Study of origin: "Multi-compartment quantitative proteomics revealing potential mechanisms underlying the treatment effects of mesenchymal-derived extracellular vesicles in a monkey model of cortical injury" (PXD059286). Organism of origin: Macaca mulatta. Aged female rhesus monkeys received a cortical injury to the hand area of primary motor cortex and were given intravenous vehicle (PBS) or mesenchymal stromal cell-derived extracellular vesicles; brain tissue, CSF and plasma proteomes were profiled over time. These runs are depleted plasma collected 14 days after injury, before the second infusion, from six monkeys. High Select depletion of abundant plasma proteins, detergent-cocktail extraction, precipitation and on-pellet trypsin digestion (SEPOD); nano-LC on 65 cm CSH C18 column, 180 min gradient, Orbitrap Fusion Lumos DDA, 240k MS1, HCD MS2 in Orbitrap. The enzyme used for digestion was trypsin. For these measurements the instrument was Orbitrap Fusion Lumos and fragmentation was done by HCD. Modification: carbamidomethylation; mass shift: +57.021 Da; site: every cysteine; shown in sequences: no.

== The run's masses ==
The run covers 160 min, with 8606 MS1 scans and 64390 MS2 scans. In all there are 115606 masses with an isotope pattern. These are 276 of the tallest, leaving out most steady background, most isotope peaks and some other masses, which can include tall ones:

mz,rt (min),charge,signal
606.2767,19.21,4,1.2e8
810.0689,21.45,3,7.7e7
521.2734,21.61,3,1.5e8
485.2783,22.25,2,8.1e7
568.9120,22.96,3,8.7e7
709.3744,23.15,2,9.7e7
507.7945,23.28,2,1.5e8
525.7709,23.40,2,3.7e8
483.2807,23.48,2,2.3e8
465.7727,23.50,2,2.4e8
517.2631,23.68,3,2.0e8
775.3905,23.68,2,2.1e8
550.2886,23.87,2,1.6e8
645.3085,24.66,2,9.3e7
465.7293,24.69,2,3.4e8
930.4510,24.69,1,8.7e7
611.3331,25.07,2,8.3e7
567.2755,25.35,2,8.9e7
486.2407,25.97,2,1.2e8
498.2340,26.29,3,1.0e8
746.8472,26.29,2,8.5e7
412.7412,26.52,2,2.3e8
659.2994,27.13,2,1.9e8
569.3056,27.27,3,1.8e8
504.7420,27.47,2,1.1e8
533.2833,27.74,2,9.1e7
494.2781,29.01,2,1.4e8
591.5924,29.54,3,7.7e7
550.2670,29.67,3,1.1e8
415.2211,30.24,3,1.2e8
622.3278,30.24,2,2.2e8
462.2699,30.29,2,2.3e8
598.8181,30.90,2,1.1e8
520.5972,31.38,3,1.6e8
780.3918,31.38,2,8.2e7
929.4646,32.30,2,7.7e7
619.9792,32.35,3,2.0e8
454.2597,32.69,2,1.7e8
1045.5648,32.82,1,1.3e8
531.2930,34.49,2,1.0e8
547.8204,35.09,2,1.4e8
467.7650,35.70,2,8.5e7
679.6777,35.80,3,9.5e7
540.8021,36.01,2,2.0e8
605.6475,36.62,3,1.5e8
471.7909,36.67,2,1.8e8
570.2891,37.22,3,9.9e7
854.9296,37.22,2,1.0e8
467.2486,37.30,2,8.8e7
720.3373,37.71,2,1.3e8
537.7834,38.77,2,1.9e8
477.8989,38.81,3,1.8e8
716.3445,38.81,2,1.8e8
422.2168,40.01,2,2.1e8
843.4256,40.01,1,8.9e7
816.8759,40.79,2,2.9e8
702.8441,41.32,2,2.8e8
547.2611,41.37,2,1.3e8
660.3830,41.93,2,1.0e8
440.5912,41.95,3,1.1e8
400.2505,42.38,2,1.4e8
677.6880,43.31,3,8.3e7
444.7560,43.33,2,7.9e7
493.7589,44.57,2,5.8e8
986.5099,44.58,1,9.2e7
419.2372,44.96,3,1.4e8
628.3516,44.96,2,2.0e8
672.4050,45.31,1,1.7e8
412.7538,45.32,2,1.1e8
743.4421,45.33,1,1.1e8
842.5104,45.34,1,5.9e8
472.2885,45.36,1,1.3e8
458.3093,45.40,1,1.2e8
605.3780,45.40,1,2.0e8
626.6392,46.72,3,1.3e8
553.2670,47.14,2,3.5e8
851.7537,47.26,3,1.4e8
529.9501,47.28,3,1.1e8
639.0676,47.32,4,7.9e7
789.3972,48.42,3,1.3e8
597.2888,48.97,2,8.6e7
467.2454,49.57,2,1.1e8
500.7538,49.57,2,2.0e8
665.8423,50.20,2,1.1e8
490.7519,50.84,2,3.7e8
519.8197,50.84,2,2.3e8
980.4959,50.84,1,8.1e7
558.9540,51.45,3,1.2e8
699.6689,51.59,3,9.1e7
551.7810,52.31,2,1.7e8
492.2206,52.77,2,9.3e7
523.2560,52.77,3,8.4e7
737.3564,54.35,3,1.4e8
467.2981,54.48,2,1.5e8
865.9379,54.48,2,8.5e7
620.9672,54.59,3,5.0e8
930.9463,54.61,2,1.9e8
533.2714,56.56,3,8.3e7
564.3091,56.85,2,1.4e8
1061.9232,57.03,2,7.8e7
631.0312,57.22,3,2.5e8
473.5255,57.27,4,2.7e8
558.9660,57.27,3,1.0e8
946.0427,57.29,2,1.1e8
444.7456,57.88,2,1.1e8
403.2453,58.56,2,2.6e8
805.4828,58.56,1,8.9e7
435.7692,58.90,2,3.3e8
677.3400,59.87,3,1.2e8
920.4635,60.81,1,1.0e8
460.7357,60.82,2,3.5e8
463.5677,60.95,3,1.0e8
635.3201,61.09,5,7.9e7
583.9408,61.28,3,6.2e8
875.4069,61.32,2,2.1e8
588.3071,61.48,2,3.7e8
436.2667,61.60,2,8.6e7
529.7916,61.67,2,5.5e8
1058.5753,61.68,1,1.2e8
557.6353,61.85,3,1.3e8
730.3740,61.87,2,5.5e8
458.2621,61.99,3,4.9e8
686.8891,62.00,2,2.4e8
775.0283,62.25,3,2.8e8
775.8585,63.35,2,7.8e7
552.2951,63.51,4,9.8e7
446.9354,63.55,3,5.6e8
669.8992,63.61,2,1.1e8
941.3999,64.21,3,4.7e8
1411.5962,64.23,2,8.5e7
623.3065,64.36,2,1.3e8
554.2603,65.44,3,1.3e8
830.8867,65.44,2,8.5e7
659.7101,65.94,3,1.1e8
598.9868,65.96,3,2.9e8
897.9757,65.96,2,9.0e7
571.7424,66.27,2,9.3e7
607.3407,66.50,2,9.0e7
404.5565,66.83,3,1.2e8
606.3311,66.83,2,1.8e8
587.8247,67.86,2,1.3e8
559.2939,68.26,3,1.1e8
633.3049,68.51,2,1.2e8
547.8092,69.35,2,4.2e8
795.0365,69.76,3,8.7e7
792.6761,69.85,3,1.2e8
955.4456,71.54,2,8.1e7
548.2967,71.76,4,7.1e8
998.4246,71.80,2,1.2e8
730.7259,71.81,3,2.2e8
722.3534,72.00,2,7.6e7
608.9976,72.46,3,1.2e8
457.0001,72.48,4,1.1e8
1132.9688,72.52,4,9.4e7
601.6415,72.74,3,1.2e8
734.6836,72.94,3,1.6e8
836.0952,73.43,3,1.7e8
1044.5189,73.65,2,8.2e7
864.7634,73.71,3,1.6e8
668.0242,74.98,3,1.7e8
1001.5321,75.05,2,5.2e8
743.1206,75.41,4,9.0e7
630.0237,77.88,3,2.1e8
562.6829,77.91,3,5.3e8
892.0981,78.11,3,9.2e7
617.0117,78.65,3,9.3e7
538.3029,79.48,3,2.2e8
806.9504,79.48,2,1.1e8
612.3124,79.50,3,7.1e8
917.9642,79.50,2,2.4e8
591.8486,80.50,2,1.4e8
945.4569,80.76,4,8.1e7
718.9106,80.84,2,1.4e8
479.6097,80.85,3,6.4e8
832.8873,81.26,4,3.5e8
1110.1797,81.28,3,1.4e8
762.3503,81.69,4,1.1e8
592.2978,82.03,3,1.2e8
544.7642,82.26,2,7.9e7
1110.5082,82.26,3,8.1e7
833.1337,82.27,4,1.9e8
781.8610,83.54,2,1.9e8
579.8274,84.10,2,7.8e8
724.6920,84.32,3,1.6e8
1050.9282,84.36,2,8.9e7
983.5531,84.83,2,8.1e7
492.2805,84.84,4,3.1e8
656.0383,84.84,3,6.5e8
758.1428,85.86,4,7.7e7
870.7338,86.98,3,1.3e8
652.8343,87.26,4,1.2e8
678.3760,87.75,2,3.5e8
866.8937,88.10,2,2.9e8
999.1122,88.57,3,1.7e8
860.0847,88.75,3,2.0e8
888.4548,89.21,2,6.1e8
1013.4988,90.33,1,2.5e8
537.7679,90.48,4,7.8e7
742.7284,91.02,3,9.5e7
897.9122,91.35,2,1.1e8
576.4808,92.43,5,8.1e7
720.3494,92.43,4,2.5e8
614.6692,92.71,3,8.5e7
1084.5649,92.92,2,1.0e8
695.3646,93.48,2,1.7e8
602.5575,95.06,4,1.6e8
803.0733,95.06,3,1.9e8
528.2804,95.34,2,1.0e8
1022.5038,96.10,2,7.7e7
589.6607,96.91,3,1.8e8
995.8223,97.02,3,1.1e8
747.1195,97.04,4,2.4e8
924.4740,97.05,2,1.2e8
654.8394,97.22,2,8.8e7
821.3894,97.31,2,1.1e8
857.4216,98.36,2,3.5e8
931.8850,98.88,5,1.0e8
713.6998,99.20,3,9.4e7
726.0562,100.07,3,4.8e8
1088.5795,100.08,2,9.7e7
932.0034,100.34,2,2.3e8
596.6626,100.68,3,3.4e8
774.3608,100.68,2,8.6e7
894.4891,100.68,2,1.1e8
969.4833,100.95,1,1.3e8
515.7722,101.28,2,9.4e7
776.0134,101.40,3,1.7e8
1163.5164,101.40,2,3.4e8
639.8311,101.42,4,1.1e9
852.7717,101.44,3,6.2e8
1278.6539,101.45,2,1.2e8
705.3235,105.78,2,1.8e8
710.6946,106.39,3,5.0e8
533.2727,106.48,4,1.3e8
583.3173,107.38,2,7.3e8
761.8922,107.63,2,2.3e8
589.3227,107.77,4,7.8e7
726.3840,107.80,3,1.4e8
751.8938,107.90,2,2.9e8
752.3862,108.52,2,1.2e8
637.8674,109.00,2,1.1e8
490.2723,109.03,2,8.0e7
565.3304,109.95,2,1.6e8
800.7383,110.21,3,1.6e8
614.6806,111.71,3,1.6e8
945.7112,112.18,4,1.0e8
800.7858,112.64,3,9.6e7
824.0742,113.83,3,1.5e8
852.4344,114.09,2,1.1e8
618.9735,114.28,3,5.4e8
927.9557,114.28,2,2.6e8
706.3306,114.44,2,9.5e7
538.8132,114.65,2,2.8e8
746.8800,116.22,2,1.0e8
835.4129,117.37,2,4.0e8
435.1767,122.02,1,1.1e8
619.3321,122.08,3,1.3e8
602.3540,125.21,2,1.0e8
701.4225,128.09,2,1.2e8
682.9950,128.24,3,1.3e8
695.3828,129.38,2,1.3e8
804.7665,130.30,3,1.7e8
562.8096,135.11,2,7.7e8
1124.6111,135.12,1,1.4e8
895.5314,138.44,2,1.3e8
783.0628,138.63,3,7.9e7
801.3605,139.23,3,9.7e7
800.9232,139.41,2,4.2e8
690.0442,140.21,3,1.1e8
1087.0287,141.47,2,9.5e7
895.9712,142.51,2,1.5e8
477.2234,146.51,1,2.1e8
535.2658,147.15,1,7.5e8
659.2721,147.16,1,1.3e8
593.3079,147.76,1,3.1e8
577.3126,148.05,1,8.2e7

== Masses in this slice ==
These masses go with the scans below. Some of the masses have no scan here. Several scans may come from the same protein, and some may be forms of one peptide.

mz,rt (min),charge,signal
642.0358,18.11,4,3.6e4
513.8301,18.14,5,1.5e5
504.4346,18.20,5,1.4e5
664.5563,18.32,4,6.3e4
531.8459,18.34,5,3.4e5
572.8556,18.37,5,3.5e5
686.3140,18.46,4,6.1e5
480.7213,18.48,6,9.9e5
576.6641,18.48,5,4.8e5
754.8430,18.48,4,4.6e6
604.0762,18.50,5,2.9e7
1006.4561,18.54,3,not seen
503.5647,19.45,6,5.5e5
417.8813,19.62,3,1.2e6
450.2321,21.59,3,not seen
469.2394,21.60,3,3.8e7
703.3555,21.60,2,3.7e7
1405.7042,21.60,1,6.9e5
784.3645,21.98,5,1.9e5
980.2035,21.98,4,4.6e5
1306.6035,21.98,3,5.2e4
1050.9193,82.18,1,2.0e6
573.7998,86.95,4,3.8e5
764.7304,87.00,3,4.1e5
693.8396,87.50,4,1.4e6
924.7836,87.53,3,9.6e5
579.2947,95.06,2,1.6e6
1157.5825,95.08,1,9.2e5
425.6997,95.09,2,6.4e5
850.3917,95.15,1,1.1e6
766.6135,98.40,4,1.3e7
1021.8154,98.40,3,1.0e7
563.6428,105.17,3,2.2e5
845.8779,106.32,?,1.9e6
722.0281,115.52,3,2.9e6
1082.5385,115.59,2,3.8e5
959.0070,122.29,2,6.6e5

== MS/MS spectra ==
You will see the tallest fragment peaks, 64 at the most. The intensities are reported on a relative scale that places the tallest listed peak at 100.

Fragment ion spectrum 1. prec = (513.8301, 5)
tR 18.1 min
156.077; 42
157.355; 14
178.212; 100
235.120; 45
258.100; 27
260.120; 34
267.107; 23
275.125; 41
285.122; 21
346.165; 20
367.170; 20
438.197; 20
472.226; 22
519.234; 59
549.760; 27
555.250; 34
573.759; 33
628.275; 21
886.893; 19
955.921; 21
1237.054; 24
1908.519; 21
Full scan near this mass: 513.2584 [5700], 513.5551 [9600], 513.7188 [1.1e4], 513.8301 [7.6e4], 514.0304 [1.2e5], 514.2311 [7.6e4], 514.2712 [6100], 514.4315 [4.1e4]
Leading candidate: HHSHEHHPHGHHPHAHHPHEH
P(correct): 90%
Source protein: Histidine-rich glycoprotein (EGK_11809, G7MJ28)
Fragment matches: 156.077 y1 | 285.122 y2 | 519.234 y4 | 260.120 y4^2 | 549.760 y9^2 | 555.250 y14^3 | 275.125 b2 | 886.893 b15^2 | 267.107 y2-H2O | 235.120 int. HP | 346.165 int. HAH

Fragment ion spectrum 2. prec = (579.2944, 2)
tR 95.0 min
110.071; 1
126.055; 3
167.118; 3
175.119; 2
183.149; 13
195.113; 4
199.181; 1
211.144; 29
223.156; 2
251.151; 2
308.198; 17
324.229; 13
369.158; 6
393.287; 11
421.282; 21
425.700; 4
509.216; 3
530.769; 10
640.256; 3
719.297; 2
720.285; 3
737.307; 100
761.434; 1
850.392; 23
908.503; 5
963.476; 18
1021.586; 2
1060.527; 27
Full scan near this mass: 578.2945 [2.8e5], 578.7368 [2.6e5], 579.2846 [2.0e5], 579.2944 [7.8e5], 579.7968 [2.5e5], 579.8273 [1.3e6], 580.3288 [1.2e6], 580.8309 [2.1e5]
Leading candidate: PPLLPMSCSR
P(correct): 99%
Source protein: Histidine-rich glycoprotein (EGK_11809, G7MJ28)
Fragment matches: 175.119 y1 | 509.216 y4 | 640.256 y5 | 737.307 y6 | 369.158 y6^2 | 850.392 y7 | 425.700 y7^2 | 963.476 y8 | 1060.527 y9 | 530.769 y9^2 | 195.113 b2 | 308.198 b3 | 421.282 b4 | 719.297 y6-H2O | 720.285 y6-NH3 | 167.118 a2 | 393.287 a4 | 183.149 int. PL-CO | 211.144 int. PL | 324.229 int. PLL

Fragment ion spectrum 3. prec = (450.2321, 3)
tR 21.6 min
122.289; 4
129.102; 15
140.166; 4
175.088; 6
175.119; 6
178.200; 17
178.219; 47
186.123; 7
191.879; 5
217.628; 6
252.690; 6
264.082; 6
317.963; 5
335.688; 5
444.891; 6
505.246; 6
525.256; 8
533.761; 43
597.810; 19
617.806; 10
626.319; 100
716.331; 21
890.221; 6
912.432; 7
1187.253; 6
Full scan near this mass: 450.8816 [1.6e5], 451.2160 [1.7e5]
Leading candidate: PGKGHRPFHCR
P(correct): 99%
Source protein: Histidine-rich glycoprotein (EGK_11809, G7MJ28)
Fragment matches: 175.119 y1 | 716.331 y5 | 505.246 y7^2 | 533.761 y8^2 | 597.810 y9^2 | 626.319 y10^2 | 617.806 y10-NH3^2 | 186.123 int. GK

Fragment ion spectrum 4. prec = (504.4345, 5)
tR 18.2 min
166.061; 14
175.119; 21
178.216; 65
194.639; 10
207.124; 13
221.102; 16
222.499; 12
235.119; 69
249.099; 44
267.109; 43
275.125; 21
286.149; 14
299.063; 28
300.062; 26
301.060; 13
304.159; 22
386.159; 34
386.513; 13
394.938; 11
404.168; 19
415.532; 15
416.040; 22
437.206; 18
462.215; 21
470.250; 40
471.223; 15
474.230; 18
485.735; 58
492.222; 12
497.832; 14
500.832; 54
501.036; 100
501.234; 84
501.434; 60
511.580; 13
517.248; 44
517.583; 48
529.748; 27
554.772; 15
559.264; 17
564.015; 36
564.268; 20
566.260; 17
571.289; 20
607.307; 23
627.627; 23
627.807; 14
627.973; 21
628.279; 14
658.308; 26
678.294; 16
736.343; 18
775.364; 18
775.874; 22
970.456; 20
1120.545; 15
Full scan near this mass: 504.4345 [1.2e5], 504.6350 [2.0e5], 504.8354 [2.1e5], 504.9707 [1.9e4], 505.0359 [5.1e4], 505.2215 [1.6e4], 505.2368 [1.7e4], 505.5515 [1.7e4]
Leading candidate: EHHPHGHHPHAHHPHEHGTHR
P(correct): 99%
Source protein: Histidine-rich glycoprotein (EGK_11809, G7MJ28)
Fragment matches: 175.119 y1 | 470.250 y4 | 607.307 y5 | 304.159 y5^2 | 736.343 y6 | 437.206 y7^2 | 970.456 y8 | 485.735 y8^2 | 415.532 y10^3 | 658.308 y11^2 | 775.364 y13^2 | 517.248 y13^3 | 627.627 y16^3 | 267.109 b2 | 404.168 b3 | 249.099 b2-H2O | 386.159 b3-H2O | 500.832 parent-H2O^5 | 501.036 parent-NH3^5 | 207.124 int. HP-CO | 235.119 int. HP | 275.125 int. HH | 566.260 int. PHGHH | 501.234 parent-NH3^5 13C | 501.434 parent-NH3^5 13C2 | 517.583 y13^3 13C

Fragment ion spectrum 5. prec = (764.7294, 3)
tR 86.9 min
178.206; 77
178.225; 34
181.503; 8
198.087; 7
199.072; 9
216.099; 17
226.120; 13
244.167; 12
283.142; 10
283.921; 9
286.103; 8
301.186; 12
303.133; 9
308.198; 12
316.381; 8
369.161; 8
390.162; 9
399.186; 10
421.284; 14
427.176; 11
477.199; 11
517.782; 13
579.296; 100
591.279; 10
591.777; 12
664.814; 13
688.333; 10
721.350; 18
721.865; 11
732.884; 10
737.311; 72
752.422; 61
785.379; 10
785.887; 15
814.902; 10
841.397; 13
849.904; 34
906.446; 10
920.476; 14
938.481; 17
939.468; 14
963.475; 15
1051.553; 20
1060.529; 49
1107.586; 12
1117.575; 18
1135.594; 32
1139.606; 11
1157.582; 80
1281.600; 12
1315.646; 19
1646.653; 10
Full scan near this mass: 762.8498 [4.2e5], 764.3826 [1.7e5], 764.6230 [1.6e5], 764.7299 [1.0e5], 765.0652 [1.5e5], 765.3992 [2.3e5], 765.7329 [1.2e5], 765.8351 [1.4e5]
Against scan 2, this peptide measures about 1134.59 Da heavier. The peaks in common include that scan's y6, y6^2, y8 and y9.
Leading candidate: HLHGPPLPQGTPPLLPMSCSR
P(correct): 90%
Source protein: Histidine-rich glycoprotein (EGK_11809, G7MJ28)
Fragment matches: 737.311 y6 | 369.161 y6^2 | 963.475 y8 | 1060.529 y9 | 1157.582 y10 | 579.296 y10^2 | 1315.646 y12 | 752.422 b7 | 517.782 b10^2 | 1135.594 b11 | 226.120 int. PQ | 283.142 int. PQG | 308.198 int. PPL | 421.284 int. PPLL

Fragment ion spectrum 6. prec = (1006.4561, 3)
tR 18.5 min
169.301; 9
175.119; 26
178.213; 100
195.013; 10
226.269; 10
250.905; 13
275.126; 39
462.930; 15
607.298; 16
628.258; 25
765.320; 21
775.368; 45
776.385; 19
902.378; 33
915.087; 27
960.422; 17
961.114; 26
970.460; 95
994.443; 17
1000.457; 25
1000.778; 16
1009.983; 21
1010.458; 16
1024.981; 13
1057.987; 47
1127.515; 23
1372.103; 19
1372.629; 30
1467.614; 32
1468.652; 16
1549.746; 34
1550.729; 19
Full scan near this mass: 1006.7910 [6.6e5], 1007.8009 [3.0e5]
Leading candidate: HHSHEHHPHGHHPHAHHPHEHGTHR selected as M+1
P(correct): 90%
Source protein: Histidine-rich glycoprotein (EGK_11809, G7MJ28)
Fragment matches: 175.119 y1 | 970.460 y8 | 1549.746 y13 | 775.368 y13^2 | 1057.987 y18^2 | 275.126 b2 | 628.258 b5 | 765.320 b6 | 902.378 b7 | 1467.614 b12 | 1000.457 parent-NH3^3

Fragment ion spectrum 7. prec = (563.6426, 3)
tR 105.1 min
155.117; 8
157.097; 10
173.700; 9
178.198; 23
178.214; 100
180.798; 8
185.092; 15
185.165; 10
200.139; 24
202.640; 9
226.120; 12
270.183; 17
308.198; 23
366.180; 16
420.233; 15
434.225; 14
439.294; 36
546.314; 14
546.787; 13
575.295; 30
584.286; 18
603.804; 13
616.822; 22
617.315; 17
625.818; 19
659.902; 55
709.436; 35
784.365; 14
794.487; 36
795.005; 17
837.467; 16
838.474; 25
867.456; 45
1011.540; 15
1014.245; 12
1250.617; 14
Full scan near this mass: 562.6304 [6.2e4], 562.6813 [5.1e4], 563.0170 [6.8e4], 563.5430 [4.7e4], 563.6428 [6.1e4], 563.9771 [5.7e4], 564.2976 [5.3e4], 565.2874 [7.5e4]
Leading candidate: DHLHGPPLPQGTPPLL
P(correct): 85%
Source protein: Histidine-rich glycoprotein (EGK_11809, G7MJ28)
Fragment matches: 439.294 y4 | 366.180 b3 | 867.456 b8 | 434.225 b8^2 | 546.787 b10^2 | 575.295 b11^2 | 1250.617 b12 | 625.818 b12^2 | 616.822 b12-H2O^2 | 617.315 b12-NH3^2 | 308.198 int. PPL

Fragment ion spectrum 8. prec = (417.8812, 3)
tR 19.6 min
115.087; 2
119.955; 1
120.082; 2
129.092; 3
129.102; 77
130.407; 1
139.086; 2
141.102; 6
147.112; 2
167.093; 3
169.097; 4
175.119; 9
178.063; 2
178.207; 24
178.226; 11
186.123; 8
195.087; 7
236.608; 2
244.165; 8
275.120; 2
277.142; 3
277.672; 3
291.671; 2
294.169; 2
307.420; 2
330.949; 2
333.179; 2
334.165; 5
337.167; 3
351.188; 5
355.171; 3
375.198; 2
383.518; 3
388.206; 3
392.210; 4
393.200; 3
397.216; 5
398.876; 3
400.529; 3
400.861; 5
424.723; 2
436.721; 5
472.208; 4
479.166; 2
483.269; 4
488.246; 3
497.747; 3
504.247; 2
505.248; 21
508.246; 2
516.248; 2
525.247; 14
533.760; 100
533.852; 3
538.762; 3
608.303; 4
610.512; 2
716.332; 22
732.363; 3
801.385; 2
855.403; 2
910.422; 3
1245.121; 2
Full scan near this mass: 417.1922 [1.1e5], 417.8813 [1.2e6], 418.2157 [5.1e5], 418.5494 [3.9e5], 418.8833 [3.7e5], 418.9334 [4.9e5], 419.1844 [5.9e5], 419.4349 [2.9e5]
Compared with scan 3, this peptide measures about 97.05 Da lighter. Recurring here: scan 3's y1, y5, y7^2 and y8^2.
Leading candidate: GKGHRPFHCR
P(correct): 99%
Source protein: Histidine-rich glycoprotein (EGK_11809, G7MJ28)
Fragment matches: 175.119 y1 | 472.208 y3 | 236.608 y3^2 | 716.332 y5 | 436.721 y6^2 | 505.248 y7^2 | 337.167 y7^3 | 533.760 y8^2 | 398.876 y9^3 | 186.123 b2 | 855.403 y6-NH3 | 525.247 y8-NH3^2 | 169.097 b2-NH3 | 167.093 int. GH-CO | 195.087 int. GH | 294.169 int. HR | 351.188 int. GHR | 120.082 F immonium

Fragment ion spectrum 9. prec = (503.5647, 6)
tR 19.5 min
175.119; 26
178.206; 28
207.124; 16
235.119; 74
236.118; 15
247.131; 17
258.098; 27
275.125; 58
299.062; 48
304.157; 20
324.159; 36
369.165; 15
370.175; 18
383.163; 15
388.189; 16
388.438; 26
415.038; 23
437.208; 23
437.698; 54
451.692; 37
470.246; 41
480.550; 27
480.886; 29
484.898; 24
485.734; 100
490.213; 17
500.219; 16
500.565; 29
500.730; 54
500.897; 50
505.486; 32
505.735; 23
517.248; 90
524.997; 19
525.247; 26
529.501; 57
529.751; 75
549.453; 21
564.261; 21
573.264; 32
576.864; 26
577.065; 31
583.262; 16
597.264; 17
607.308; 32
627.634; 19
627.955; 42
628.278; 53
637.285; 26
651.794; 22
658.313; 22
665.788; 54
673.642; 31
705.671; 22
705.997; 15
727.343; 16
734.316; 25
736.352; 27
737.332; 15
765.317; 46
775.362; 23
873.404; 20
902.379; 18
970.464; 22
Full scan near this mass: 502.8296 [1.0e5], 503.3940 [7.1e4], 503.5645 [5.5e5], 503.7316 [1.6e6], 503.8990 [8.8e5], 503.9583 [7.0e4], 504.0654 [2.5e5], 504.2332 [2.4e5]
Relative to scan 1, the neutral mass is about 451.23 Da heavier. The peaks in common include that scan's b2. Moved by the same mass, divided by the ion's charge: scan 1's y1 to 607.308 (y5 here), y2 to 736.352 (y6 here), y4 to 970.464 (y8 here), y4^2 to 485.734 (y8^2 here), y9^2 to 775.362 (y13^2 here).
Leading candidate: HHSHEHHPHGHHPHAHHPHEHGTHR
P(correct): 99%
Source protein: Histidine-rich glycoprotein (EGK_11809, G7MJ28)
Fragment matches: 175.119 y1 | 470.246 y4 | 607.308 y5 | 304.157 y5^2 | 736.352 y6 | 873.404 y7 | 437.208 y7^2 | 970.464 y8 | 485.734 y8^2 | 324.159 y8^3 | 658.313 y11^2 | 484.898 y12^3 | 775.362 y13^2 | 517.248 y13^3 | 627.634 y16^3 | 705.671 y18^3 | 275.125 b2 | 765.317 b6 | 383.163 b6^2 | 902.379 b7 | 451.692 b7^2 | 500.219 b8^2 | 597.264 b10^2 | 665.788 b11^2 | 734.316 b12^2 | 637.285 b16^3 | 247.131 a2 | 500.565 parent-H2O^6 | 500.730 parent-NH3^6 | 207.124 int. HP-CO | 235.119 int. HP | 500.897 parent-NH3^6 13C

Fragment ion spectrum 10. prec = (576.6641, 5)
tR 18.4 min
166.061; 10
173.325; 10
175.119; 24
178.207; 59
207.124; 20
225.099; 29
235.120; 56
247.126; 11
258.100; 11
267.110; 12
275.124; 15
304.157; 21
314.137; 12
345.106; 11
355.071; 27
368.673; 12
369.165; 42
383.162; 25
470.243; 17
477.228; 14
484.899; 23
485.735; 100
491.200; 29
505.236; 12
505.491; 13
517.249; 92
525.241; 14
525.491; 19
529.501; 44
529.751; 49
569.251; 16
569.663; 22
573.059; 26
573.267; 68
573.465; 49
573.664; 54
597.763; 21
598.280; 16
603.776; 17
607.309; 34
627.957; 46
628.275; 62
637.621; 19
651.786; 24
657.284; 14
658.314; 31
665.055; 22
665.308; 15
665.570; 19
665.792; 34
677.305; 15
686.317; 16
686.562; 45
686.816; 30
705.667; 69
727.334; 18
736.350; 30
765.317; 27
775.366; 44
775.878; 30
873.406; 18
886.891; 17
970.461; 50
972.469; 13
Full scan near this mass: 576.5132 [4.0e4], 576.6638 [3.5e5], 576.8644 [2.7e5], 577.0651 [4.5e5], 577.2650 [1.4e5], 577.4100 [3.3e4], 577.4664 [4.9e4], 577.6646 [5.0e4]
Relative to scan 9, the neutral mass is about 137.06 Da lighter. Shared peaks include scan 9's y7, y8, y8^2, y11^2, y12^3, y13^2, y13^3 and y18^3. Shifted by that mass, divided by the ion's charge: that scan's b7 to 765.317 (b6 here), b7^2 to 383.162 (b6^2 here), b12^2 to 665.792 (b11^2 here), y7^2 to 368.673 (y6^2 here).
Leading candidate: HSHEHHPHGHHPHAHHPHEHGTHR
P(correct): 99%
Source protein: Histidine-rich glycoprotein (EGK_11809, G7MJ28)
Fragment matches: 175.119 y1 | 470.243 y4 | 607.309 y5 | 304.157 y5^2 | 736.350 y6 | 368.673 y6^2 | 873.406 y7 | 970.461 y8 | 485.735 y8^2 | 658.314 y11^2 | 484.899 y12^3 | 775.366 y13^2 | 517.249 y13^3 | 705.667 y18^3 | 225.099 b2 | 491.200 b4 | 765.317 b6 | 383.162 b6^2 | 665.792 b11^2 | 886.891 b15^2 | 477.228 y8-NH3^2 | 573.059 parent-H2O^5 | 573.267 parent-NH3^5 | 207.124 int. HP-CO | 235.120 int. HP | 267.110 int. HE | 275.124 int. HH | 573.465 parent-NH3^5 13C | 573.664 parent-NH3^5 13C2

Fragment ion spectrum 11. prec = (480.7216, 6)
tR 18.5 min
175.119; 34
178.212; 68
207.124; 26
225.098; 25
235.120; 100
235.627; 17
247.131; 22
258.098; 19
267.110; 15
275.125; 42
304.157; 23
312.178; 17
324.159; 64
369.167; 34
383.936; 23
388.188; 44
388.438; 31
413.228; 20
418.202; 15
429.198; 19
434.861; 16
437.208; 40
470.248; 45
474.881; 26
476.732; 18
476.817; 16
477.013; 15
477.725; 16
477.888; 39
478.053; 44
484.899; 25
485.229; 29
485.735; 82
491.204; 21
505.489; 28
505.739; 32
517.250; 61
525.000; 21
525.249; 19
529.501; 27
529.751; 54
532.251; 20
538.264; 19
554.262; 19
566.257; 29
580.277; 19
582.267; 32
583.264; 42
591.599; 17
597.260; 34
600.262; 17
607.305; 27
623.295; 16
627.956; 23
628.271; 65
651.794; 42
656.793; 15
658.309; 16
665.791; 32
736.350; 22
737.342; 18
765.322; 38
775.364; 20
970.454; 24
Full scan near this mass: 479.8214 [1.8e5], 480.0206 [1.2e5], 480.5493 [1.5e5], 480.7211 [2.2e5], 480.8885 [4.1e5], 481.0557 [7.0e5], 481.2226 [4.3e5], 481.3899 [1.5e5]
The same neutral mass as scan 10, at another charge and at about the same time. Recurring here: that scan's y5^2, y6, y8, y8^2, y11^2, y12^3, y13^2 and y13^3.
Leading candidate: HSHEHHPHGHHPHAHHPHEHGTHR
P(correct): 99%
Source protein: Histidine-rich glycoprotein (EGK_11809, G7MJ28)
Fragment matches: 175.119 y1 | 312.178 y2 | 413.228 y3 | 470.248 y4 | 235.627 y4^2 | 607.305 y5 | 304.157 y5^2 | 736.350 y6 | 437.208 y7^2 | 970.454 y8 | 485.735 y8^2 | 324.159 y8^3 | 554.262 y9^2 | 658.309 y11^2 | 484.899 y12^3 | 775.364 y13^2 | 517.250 y13^3 | 225.098 b2 | 491.204 b4 | 765.322 b6 | 597.260 b10^2 | 665.791 b11^2 | 591.599 b15^3 | 476.732 y8-H2O^2 | 656.793 b11-H2O^2 | 477.725 parent-H2O^6 | 477.888 parent-NH3^6 | 207.124 int. HP-CO | 235.120 int. HP | 247.131 int. HH-CO | 267.110 int. HE | 275.125 int. HH | 429.198 int. HPHG | 566.257 int. PHGHH | 580.277 int. PHAHH | 478.053 parent-NH3^6 13C | 485.229 y12^3 13C

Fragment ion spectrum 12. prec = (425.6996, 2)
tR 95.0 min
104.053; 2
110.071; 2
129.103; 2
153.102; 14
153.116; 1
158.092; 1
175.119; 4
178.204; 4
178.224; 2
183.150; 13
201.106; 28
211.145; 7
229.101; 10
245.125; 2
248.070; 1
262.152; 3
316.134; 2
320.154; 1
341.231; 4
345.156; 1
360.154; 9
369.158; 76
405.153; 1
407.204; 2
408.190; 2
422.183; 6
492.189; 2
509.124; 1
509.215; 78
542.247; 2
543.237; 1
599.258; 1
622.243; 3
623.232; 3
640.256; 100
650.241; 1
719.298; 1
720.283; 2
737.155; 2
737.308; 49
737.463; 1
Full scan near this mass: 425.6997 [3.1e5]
Relative to scan 2, the neutral mass is about 307.19 Da lighter. The two peak together, so the shorter may have broken off the longer in the ion source. Recurring here: that scan's y1, y4, y5, y6 and y6^2.
Leading candidate: LPMSCSR
P(correct): 99%
Source protein: Histidine-rich glycoprotein (EGK_11809, G7MJ28)
Fragment matches: 175.119 y1 | 262.152 y2 | 422.183 y3 | 509.215 y4 | 640.256 y5 | 737.308 y6 | 369.158 y6^2 | 211.145 b2 | 158.092 y1-NH3 | 245.125 y2-NH3 | 405.153 y3-NH3 | 492.189 y4-NH3 | 622.243 y5-H2O | 623.232 y5-NH3 | 719.298 y6-H2O | 720.283 y6-NH3 | 360.154 y6-H2O^2 | 183.150 a2 | 201.106 int. PM-CO | 229.101 int. PM | 248.070 int. SC | 316.134 int. PMS | 104.053 M immonium

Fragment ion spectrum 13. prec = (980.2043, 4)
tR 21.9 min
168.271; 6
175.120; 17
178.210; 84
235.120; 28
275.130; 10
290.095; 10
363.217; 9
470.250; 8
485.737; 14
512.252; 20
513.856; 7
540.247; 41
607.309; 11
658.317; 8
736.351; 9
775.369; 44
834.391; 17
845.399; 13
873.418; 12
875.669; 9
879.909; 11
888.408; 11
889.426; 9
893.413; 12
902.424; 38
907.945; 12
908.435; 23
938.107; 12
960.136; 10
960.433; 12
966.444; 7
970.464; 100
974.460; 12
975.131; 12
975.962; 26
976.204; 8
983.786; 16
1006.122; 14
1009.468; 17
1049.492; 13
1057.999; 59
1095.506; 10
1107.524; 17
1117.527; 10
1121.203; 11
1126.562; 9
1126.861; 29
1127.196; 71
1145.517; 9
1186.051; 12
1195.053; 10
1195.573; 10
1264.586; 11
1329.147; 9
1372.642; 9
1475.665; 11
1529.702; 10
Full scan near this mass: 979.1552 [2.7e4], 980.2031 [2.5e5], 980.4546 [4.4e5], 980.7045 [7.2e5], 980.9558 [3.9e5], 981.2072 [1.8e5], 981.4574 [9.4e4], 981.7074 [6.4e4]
Relative to scan 9, the neutral mass is about 901.44 Da heavier. Shared peaks include scan 9's y4, y5, y6, y7, y8, y8^2, y11^2 and y13^2. Moved by the same mass, divided by the ion's charge: that scan's b7^2 to 902.424 (b15^2 here).
Leading candidate: SSDLHPHKHHSHEHHPHGHHPHAHHPHEHGTHR
P(correct): 99%
Source protein: Histidine-rich glycoprotein (EGK_11809, G7MJ28)
Fragment matches: 175.120 y1 | 470.250 y4 | 607.309 y5 | 736.351 y6 | 873.418 y7 | 970.464 y8 | 485.737 y8^2 | 1107.524 y9 | 658.317 y11^2 | 775.369 y13^2 | 1009.468 y17^2 | 1057.999 y18^2 | 1195.053 y20^2 | 960.433 y24^3 | 1006.122 y25^3 | 1126.861 y28^3 | 290.095 b3 | 540.247 b5 | 1529.702 b13 | 902.424 b15^2 | 1049.492 y18-NH3^2 | 1117.527 y19-H2O^2 | 1186.051 y20-H2O^2 | 893.413 b15-H2O^2 | 512.252 a5 | 975.962 parent-NH3^4 | 235.120 int. HP | 363.217 int. PHK | 976.204 parent-NH3^4 13C | 1127.196 y28^3 13C

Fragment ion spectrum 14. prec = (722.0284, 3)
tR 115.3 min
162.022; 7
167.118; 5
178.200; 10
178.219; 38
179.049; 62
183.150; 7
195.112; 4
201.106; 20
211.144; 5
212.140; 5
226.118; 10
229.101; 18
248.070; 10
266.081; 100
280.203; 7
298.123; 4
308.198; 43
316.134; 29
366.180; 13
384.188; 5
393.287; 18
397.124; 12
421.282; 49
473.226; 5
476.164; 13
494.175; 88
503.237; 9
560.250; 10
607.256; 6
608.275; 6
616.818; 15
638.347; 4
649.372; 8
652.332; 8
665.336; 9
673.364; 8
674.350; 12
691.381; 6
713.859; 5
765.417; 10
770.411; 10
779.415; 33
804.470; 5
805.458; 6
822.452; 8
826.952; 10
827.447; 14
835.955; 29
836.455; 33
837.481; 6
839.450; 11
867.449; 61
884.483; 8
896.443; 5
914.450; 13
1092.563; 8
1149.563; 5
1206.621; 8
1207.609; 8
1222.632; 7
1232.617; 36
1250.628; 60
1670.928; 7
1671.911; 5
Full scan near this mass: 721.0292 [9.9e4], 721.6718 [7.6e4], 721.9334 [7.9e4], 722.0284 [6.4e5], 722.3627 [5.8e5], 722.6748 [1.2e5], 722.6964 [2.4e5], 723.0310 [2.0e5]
Compared with scan 7, this peptide measures about 475.16 Da heavier. The peaks in common include scan 7's b3, b8 and b12. Shifted by that mass: that scan's y4 to 914.450 (y8 here).
Leading candidate: DHLHGPPLPQGTPPLLPMSC
P(correct): 99%
Source protein: Histidine-rich glycoprotein (EGK_11809, G7MJ28)
Fragment matches: 179.049 y1 | 266.081 y2 | 397.124 y3 | 494.175 y4 | 607.256 y5 | 914.450 y8 | 366.180 b3 | 503.237 b4 | 867.449 b8 | 1092.563 b10 | 1250.628 b12 | 674.350 b13^2 | 779.415 b15^2 | 835.955 b16^2 | 884.483 b17^2 | 248.070 y2-H2O | 476.164 y4-H2O | 896.443 y8-H2O | 1232.617 b12-H2O | 616.818 b12-H2O^2 | 665.336 b13-H2O^2 | 713.859 b14-H2O^2 | 770.411 b15-H2O^2 | 826.952 b16-H2O^2 | 827.447 b16-NH3^2 | 839.450 a8 | 1222.632 a12 | 167.118 int. PP-CO | 183.150 int. PL-CO | 195.112 int. PP | 201.106 int. PM-CO | 211.144 int. PL | 226.118 int. PQ | 229.101 int. PM | 298.123 int. PMS-H2O | 308.198 int. PPL | 316.134 int. PMS | 384.188 int. PQGT | 421.282 int. PPLL | 649.372 int. PPLLPM | 836.455 b16^2 13C

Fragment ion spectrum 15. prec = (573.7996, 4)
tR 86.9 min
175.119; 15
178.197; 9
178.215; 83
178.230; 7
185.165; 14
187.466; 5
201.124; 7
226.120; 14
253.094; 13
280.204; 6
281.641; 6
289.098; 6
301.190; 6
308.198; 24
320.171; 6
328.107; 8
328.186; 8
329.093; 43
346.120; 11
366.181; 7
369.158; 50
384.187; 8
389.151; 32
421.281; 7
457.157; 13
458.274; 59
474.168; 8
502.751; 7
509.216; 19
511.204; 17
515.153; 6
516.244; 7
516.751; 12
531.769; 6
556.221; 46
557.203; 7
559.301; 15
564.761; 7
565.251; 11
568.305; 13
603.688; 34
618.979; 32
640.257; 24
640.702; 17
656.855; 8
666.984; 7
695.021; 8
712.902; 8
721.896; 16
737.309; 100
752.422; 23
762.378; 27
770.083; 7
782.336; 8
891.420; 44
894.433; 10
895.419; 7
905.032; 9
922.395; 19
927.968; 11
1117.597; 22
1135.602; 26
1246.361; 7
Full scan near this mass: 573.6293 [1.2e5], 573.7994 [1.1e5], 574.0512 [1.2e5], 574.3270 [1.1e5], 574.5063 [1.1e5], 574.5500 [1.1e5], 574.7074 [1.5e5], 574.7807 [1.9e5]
The same neutral mass as scan 5, in a different charge state and at about the same time. Shared peaks include that scan's b7, b11, y6 and y6^2.
Leading candidate: HLHGPPLPQGTPPLLPMSCSR
P(correct): 90%
Source protein: Histidine-rich glycoprotein (EGK_11809, G7MJ28)
Fragment matches: 175.119 y1 | 509.216 y4 | 640.257 y5 | 737.309 y6 | 369.158 y6^2 | 320.171 b6^2 | 752.422 b7 | 1135.602 b11 | 568.305 b11^2 | 721.896 b14^2 | 762.378 y14-NH3^2 | 1117.597 b11-H2O | 559.301 b11-H2O^2 | 712.902 b14-H2O^2 | 308.198 int. PPL | 384.187 int. PQGT | 421.281 int. PPLL

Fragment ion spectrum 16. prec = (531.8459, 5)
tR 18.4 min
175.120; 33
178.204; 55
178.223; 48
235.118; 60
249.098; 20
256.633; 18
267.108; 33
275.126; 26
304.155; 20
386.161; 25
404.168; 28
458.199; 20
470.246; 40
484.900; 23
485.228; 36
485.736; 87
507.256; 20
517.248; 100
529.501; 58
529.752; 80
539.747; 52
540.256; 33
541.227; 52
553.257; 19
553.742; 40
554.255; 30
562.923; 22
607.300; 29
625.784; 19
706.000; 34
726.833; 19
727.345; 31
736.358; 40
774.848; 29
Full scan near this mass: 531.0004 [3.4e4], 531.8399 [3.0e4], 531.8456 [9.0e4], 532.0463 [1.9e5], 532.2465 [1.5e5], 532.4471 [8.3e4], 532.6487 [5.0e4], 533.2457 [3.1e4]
Relative to scan 4, this peptide measures about 137.06 Da heavier. Shared peaks include that scan's y1, y4, y5, y5^2, y6, y8^2 and y13^3. Moved by the same mass, divided by the ion's charge: scan 4's b2 to 404.168 (b3 here), b3 to 541.227 (b4 here), y11^2 to 726.833 (y12^2 here).
Leading candidate: HEHHPHGHHPHAHHPHEHGTHR
P(correct): 99%
Source protein: Histidine-rich glycoprotein (EGK_11809, G7MJ28)
Fragment matches: 175.120 y1 | 470.246 y4 | 607.300 y5 | 304.155 y5^2 | 736.358 y6 | 485.736 y8^2 | 554.255 y9^2 | 726.833 y12^2 | 484.900 y12^3 | 517.248 y13^3 | 562.923 y14^3 | 267.108 b2 | 404.168 b3 | 541.227 b4 | 553.742 b9^2 | 774.848 b13^2 | 249.098 b2-H2O | 386.161 b3-H2O | 235.118 int. HP | 275.126 int. HH

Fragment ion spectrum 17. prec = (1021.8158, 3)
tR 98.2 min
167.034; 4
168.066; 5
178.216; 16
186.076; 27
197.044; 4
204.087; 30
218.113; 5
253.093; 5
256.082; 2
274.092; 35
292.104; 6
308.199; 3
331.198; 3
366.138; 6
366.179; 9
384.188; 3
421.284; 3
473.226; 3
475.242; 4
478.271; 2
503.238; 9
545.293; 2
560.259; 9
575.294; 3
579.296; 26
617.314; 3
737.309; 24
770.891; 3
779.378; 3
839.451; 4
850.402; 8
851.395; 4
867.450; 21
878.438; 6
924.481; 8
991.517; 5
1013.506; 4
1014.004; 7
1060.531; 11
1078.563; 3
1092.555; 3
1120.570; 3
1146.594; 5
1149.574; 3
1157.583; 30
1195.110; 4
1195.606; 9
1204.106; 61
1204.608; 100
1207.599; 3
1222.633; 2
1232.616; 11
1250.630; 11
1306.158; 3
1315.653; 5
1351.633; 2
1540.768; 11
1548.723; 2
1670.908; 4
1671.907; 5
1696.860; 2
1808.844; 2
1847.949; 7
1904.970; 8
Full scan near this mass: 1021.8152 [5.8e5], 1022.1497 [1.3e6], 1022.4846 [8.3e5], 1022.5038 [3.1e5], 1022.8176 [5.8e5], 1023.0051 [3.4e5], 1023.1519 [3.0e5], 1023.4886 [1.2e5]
Leading candidate: DHLHGPPLPQGTPPLLPMSCSR plus O-linked sugar of composition HexNAc1Hex1NeuAc1 (+656.228 Da), site not determined
P(correct): 90%
Source protein: Histidine-rich glycoprotein (EGK_11809, G7MJ28)
Fragment matches: 737.309 y6 | 1060.531 y9 | 1157.583 y10 | 579.296 y10^2 | 1315.653 y12 | 1540.768 y14 | 770.891 y14^2 | 1847.949 y17 | 924.481 y17^2 | 1904.970 y18 | 1146.594 y21^2 | 253.093 b2 | 366.179 b3 | 503.238 b4 | 560.259 b5 | 867.450 b8 | 1092.555 b10 | 1149.574 b11 | 575.294 b11^2 | 1250.630 b12 | 1670.908 b16 | 1232.616 b12-H2O | 475.242 a4 | 839.451 a8 | 1222.633 a12 | 168.066 HexNAc-2H2O | 186.076 HexNAc-H2O | 204.087 HexNAc | 274.092 NeuAc-H2O | 292.104 NeuAc | 366.138 HexHexNAc | 1204.106 Y0^2 | 308.199 int. PPL | 384.188 int. PQGT | 421.284 int. PPLL | 1204.608 Y0^2 13C | 1671.907 b16 13C

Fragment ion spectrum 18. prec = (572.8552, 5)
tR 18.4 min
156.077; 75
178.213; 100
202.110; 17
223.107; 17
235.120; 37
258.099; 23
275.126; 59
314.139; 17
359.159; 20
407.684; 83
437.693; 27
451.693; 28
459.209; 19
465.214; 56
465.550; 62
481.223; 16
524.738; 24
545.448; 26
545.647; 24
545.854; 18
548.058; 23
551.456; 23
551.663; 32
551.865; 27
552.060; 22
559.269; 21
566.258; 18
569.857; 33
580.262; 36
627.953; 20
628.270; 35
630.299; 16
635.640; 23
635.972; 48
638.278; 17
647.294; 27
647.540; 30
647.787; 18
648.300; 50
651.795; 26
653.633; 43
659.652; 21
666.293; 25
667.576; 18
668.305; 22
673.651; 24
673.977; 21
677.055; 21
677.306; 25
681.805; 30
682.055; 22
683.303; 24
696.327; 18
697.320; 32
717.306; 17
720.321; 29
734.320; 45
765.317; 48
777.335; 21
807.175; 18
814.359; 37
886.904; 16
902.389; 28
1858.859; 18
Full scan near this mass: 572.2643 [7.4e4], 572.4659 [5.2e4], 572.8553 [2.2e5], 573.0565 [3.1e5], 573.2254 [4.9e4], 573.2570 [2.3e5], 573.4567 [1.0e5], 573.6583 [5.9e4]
Against scan 9, the neutral mass is about 156.10 Da lighter. The peaks in common include scan 9's b2, b6, b7, b7^2 and b12^2. Moved by the same mass, divided by the ion's charge: that scan's y7 to 717.306 (y6 here), y7^2 to 359.159 (y6^2 here), y8 to 814.359 (y7 here), y8^2 to 407.684 (y7^2 here), y11^2 to 580.262 (y10^2 here).
Leading candidate: HHSHEHHPHGHHPHAHHPHEHGTH
P(correct): 90%
Source protein: Histidine-rich glycoprotein (EGK_11809, G7MJ28)
Fragment matches: 156.077 y1 | 717.306 y6 | 359.159 y6^2 | 814.359 y7 | 407.684 y7^2 | 580.262 y10^2 | 697.320 y12^2 | 465.214 y12^3 | 653.633 y17^3 | 545.448 y23^5 | 275.126 b2 | 765.317 b6 | 902.389 b7 | 451.693 b7^2 | 734.320 b12^2 | 886.904 b15^2 | 566.258 int. PHGHH | 465.550 y12^3 13C | 545.647 y23^5 13C

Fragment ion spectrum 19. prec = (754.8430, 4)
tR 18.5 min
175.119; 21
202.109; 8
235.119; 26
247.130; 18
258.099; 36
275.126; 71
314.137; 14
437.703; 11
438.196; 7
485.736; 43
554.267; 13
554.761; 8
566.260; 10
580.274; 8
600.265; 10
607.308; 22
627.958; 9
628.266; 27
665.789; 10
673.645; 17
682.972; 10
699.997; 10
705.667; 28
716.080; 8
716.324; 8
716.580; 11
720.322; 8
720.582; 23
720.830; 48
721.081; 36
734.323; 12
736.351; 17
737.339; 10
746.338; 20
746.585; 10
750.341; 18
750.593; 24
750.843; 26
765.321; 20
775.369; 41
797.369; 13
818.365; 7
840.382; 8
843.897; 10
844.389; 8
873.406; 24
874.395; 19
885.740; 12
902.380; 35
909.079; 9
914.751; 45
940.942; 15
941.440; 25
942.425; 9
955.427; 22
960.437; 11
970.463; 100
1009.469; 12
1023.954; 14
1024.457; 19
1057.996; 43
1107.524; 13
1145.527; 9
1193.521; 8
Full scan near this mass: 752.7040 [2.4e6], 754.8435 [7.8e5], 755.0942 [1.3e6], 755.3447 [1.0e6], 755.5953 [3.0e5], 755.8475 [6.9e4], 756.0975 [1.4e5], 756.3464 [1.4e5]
Same neutral mass as scan 9, in a different charge state. The peaks in common include scan 9's y1, y5, y6, y7, y8, y8^2, y13^2 and y18^3.
Leading candidate: HHSHEHHPHGHHPHAHHPHEHGTHR
P(correct): 99%
Source protein: Histidine-rich glycoprotein (EGK_11809, G7MJ28)
Fragment matches: 175.119 y1 | 607.308 y5 | 736.351 y6 | 873.406 y7 | 970.463 y8 | 485.736 y8^2 | 1107.524 y9 | 554.267 y9^2 | 775.369 y13^2 | 843.897 y14^2 | 940.942 y16^2 | 1009.469 y17^2 | 1057.996 y18^2 | 705.667 y18^3 | 885.740 y22^3 | 914.751 y23^3 | 960.437 y24^3 | 720.582 y24^4 | 275.126 b2 | 628.266 b5 | 765.321 b6 | 902.380 b7 | 1193.521 b10 | 665.789 b11^2 | 734.323 b12^2 | 955.427 b16^2 | 1023.954 b17^2 | 682.972 b17^3 | 247.130 a2 | 600.265 a5 | 750.341 parent-H2O^4 | 750.593 parent-NH3^4 | 235.119 int. HP | 566.260 int. PHGHH | 580.274 int. PHAHH | 720.830 y24^4 13C | 721.081 y24^4 13C2 | 750.843 parent-NH3^4 13C | 941.440 y16^2 13C | 1024.457 b17^2 13C

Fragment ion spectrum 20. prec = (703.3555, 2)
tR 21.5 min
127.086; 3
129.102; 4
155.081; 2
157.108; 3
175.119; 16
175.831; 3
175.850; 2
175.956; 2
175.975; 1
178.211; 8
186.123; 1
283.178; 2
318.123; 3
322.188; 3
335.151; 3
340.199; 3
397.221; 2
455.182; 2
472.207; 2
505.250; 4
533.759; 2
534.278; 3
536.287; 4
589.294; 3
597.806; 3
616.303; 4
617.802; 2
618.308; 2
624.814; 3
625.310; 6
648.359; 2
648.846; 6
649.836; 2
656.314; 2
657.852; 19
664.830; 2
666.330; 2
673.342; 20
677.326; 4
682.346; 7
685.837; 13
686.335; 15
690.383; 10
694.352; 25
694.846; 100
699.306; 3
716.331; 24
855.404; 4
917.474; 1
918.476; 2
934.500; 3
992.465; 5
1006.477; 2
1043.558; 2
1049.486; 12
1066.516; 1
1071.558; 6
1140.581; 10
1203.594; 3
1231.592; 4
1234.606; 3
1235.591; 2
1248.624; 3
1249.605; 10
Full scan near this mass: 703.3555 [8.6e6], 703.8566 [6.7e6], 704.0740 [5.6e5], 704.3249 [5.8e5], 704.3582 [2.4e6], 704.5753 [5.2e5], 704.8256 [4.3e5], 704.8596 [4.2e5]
Compared with scan 3, the neutral mass is about 57.02 Da heavier. The peaks in common include scan 3's y1, y5, y7^2, y8^2 and y9^2.
Leading candidate: GPGKGHRPFHCR
P(correct): 99%
Source protein: Histidine-rich glycoprotein (EGK_11809, G7MJ28)
Fragment matches: 175.119 y1 | 335.151 y2 | 472.207 y3 | 716.331 y5 | 505.250 y7^2 | 1066.516 y8 | 533.759 y8^2 | 597.806 y9^2 | 155.081 b2 | 340.199 b4 | 397.221 b5 | 534.278 b6 | 690.383 b7 | 934.500 b9 | 1071.558 b10 | 536.287 b10^2 | 1231.592 b11 | 616.303 b11^2 | 157.108 y1-H2O | 318.123 y2-NH3 | 455.182 y3-NH3 | 699.306 y5-NH3 | 855.404 y6-NH3 | 992.465 y7-NH3 | 1049.486 y8-NH3 | 589.294 y9-NH3^2 | 1234.606 y10-NH3 | 617.802 y10-NH3^2 | 666.330 y11-NH3^2 | 322.188 b4-H2O | 673.342 b7-NH3 | 917.474 b9-NH3 | 127.086 a2 | 1203.594 a11 | 694.352 parent-H2O^2 | 694.846 parent-NH3^2 | 186.123 int. GK | 283.178 int. PGK | 618.308 y10-NH3^2 13C | 918.476 b9-NH3 13C

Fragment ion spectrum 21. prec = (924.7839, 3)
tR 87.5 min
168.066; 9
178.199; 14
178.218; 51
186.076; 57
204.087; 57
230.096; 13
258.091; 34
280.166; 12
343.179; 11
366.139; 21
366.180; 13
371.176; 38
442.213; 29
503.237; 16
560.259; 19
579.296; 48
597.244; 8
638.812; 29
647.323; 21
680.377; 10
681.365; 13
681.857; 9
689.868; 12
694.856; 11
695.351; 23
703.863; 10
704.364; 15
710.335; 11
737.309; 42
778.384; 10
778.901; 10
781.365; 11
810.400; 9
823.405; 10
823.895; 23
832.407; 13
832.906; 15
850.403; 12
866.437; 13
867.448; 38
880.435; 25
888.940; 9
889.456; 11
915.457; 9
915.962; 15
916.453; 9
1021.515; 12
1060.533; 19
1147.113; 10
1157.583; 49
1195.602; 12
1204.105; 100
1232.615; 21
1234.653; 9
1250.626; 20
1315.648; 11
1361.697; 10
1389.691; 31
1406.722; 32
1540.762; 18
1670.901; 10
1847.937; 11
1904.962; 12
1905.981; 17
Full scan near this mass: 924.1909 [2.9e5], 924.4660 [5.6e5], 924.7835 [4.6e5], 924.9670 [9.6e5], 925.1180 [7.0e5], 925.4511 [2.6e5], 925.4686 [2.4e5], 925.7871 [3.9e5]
Leading candidate: DHLHGPPLPQGTPPLLPMSCSR and O-linked sugar of composition HexNAc1Hex1 (+365.132 Da), position not fixed by the fragments
P(correct): 90%
Source protein: Histidine-rich glycoprotein (EGK_11809, G7MJ28)
Fragment matches: 737.309 y6 | 850.403 y7 | 1060.533 y9 | 1157.583 y10 | 579.296 y10^2 | 1315.648 y12 | 1540.762 y14 | 1847.937 y17 | 1904.962 y18 | 1021.515 y19^2 | 366.180 b3 | 503.237 b4 | 560.259 b5 | 867.448 b8 | 1250.626 b12 | 1670.901 b16 | 915.962 y17-NH3^2 | 1232.615 b12-H2O | 168.066 HexNAc-2H2O | 186.076 HexNAc-H2O | 204.087 HexNAc | 366.139 HexHexNAc | 1204.105 Y0^2 | 1905.981 y18 13C

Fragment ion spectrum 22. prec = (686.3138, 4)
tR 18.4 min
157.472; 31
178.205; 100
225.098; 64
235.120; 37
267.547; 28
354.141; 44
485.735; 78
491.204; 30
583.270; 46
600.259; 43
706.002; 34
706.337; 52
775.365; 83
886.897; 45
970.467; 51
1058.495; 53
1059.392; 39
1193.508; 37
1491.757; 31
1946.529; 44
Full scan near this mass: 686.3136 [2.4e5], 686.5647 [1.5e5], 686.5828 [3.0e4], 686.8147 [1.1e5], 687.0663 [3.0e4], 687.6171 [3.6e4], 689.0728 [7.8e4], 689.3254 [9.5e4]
Against scan 16, the neutral mass is about 87.03 Da heavier. Recurring here: scan 16's y8^2. Moved by the same mass: scan 16's b2 to 354.141 (b3 here), b3 to 491.204 (b4 here).
Leading candidate: SHEHHPHGHHPHAHHPHEHGTHR
P(correct): 60%
Source protein: Histidine-rich glycoprotein (EGK_11809, G7MJ28), if the peptide is right
Fragment matches: 970.467 y8 | 485.735 y8^2 | 775.365 y13^2 | 225.098 b2 | 354.141 b3 | 491.204 b4 | 1193.508 b10 | 886.897 b15^2 | 235.120 int. HP

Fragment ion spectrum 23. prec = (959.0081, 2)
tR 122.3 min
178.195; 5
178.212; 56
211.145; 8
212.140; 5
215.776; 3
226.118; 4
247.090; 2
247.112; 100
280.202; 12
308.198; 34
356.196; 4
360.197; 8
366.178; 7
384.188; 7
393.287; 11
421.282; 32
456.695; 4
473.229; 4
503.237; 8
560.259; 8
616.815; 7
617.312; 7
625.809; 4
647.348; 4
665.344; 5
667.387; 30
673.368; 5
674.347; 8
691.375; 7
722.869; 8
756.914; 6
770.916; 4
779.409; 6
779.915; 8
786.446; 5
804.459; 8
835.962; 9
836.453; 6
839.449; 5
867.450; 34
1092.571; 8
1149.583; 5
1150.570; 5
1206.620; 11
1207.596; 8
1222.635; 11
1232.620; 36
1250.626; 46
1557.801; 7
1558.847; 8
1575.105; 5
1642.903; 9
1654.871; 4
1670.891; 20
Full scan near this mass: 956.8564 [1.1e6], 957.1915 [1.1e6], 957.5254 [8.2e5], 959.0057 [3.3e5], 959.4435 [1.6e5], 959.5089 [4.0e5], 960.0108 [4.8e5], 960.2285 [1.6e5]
Compared with scan 7, the neutral mass is about 228.10 Da heavier. Recurring here: that scan's b3, b8 and b12. Shifted by that mass: that scan's y4 to 667.387 (y6 here).
Leading candidate: DHLHGPPLPQGTPPLLPM
P(correct): 99%
Source protein: Histidine-rich glycoprotein (EGK_11809, G7MJ28)
Fragment matches: 247.112 y2 | 360.197 y3 | 667.387 y6 | 366.178 b3 | 503.237 b4 | 560.259 b5 | 867.450 b8 | 1092.571 b10 | 1149.583 b11 | 1250.626 b12 | 674.347 b13^2 | 722.869 b14^2 | 1557.801 b15 | 779.409 b15^2 | 1670.891 b16 | 835.962 b16^2 | 1232.620 b12-H2O | 616.815 b12-H2O^2 | 617.312 b12-NH3^2 | 665.344 b13-H2O^2 | 839.449 a8 | 1222.635 a12 | 1642.903 a16 | 211.145 int. PL | 226.118 int. PQ | 308.198 int. PPL | 384.188 int. PQGT | 421.282 int. PPLL | 779.915 b15^2 13C

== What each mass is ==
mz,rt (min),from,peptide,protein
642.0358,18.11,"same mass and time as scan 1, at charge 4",HHSHEHHPHGHHPHAHHPHEH,Histidine-rich glycoprotein (G7MJ28)
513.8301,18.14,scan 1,HHSHEHHPHGHHPHAHHPHEH,Histidine-rich glycoprotein (G7MJ28)
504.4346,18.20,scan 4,EHHPHGHHPHAHHPHEHGTHR,Histidine-rich glycoprotein (G7MJ28)
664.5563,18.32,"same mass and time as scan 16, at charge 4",HEHHPHGHHPHAHHPHEHGTHR,Histidine-rich glycoprotein (G7MJ28)
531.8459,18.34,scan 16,HEHHPHGHHPHAHHPHEHGTHR,Histidine-rich glycoprotein (G7MJ28)
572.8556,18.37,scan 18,HHSHEHHPHGHHPHAHHPHEHGTH,Histidine-rich glycoprotein (G7MJ28)
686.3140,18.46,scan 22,SHEHHPHGHHPHAHHPHEHGTHR (uncertain),"Histidine-rich glycoprotein (G7MJ28), if the peptide is right"
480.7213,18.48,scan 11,HSHEHHPHGHHPHAHHPHEHGTHR,Histidine-rich glycoprotein (G7MJ28)
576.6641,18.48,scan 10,HSHEHHPHGHHPHAHHPHEHGTHR,Histidine-rich glycoprotein (G7MJ28)
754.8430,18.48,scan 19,HHSHEHHPHGHHPHAHHPHEHGTHR,Histidine-rich glycoprotein (G7MJ28)
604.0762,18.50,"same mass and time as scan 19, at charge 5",HHSHEHHPHGHHPHAHHPHEHGTHR,Histidine-rich glycoprotein (G7MJ28)
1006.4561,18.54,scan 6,HHSHEHHPHGHHPHAHHPHEHGTHR selected as M+1,Histidine-rich glycoprotein (G7MJ28)
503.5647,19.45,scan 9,HHSHEHHPHGHHPHAHHPHEHGTHR,Histidine-rich glycoprotein (G7MJ28)
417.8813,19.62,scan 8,GKGHRPFHCR,Histidine-rich glycoprotein (G7MJ28)
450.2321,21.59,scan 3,PGKGHRPFHCR,Histidine-rich glycoprotein (G7MJ28)
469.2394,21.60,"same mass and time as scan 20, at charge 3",GPGKGHRPFHCR,Histidine-rich glycoprotein (G7MJ28)
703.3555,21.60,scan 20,GPGKGHRPFHCR,Histidine-rich glycoprotein (G7MJ28)
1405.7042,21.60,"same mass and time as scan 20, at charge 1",GPGKGHRPFHCR,Histidine-rich glycoprotein (G7MJ28)
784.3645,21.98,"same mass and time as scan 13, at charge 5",SSDLHPHKHHSHEHHPHGHHPHAHHPHEHGTHR,Histidine-rich glycoprotein (G7MJ28)
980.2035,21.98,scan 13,SSDLHPHKHHSHEHHPHGHHPHAHHPHEHGTHR,Histidine-rich glycoprotein (G7MJ28)
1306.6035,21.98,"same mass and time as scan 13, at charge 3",SSDLHPHKHHSHEHHPHGHHPHAHHPHEHGTHR,Histidine-rich glycoprotein (G7MJ28)
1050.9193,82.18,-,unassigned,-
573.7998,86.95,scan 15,HLHGPPLPQGTPPLLPMSCSR,Histidine-rich glycoprotein (G7MJ28)
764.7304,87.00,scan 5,HLHGPPLPQGTPPLLPMSCSR,Histidine-rich glycoprotein (G7MJ28)
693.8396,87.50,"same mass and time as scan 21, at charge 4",DHLHGPPLPQGTPPLLPMSCSR with O-linked sugar of composition HexNAc1Hex1 (+365.132 Da) (unlocalised),Histidine-rich glycoprotein (G7MJ28)
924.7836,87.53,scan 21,DHLHGPPLPQGTPPLLPMSCSR with O-linked sugar of composition HexNAc1Hex1 (+365.132 Da); the site is not settled,Histidine-rich glycoprotein (G7MJ28)
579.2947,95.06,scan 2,PPLLPMSCSR,Histidine-rich glycoprotein (G7MJ28)
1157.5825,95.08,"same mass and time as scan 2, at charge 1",PPLLPMSCSR,Histidine-rich glycoprotein (G7MJ28)
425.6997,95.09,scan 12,LPMSCSR,Histidine-rich glycoprotein (G7MJ28)
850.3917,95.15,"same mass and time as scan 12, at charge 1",LPMSCSR,Histidine-rich glycoprotein (G7MJ28)
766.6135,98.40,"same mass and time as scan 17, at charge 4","DHLHGPPLPQGTPPLLPMSCSR, carrying O-linked sugar of composition HexNAc1Hex1NeuAc1 (+656.228 Da) at an undetermined site",Histidine-rich glycoprotein (G7MJ28)
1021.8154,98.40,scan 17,DHLHGPPLPQGTPPLLPMSCSR with O-linked sugar of composition HexNAc1Hex1NeuAc1 (+656.228 Da) (unlocalised),Histidine-rich glycoprotein (G7MJ28)
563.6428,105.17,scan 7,DHLHGPPLPQGTPPLL,Histidine-rich glycoprotein (G7MJ28)
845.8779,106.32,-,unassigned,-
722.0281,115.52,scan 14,DHLHGPPLPQGTPPLLPMSC,Histidine-rich glycoprotein (G7MJ28)
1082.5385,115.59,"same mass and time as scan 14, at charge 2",DHLHGPPLPQGTPPLLPMSC,Histidine-rich glycoprotein (G7MJ28)
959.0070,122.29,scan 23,DHLHGPPLPQGTPPLLPM,Histidine-rich glycoprotein (G7MJ28)

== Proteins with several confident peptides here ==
- Scans 1, 2, 3, 4, 5, 6, 7, 8, 9, 10, 11, 12, 13, 14, 15, 16, 17, 18, 19, 20, 21 and 23: 17 peptides of Histidine-rich glycoprotein (EGK_11809, G7MJ28). These scans cover residues 306-327, 346-378 and 437-448 of its 520 residues. Scan 22 may belong here too.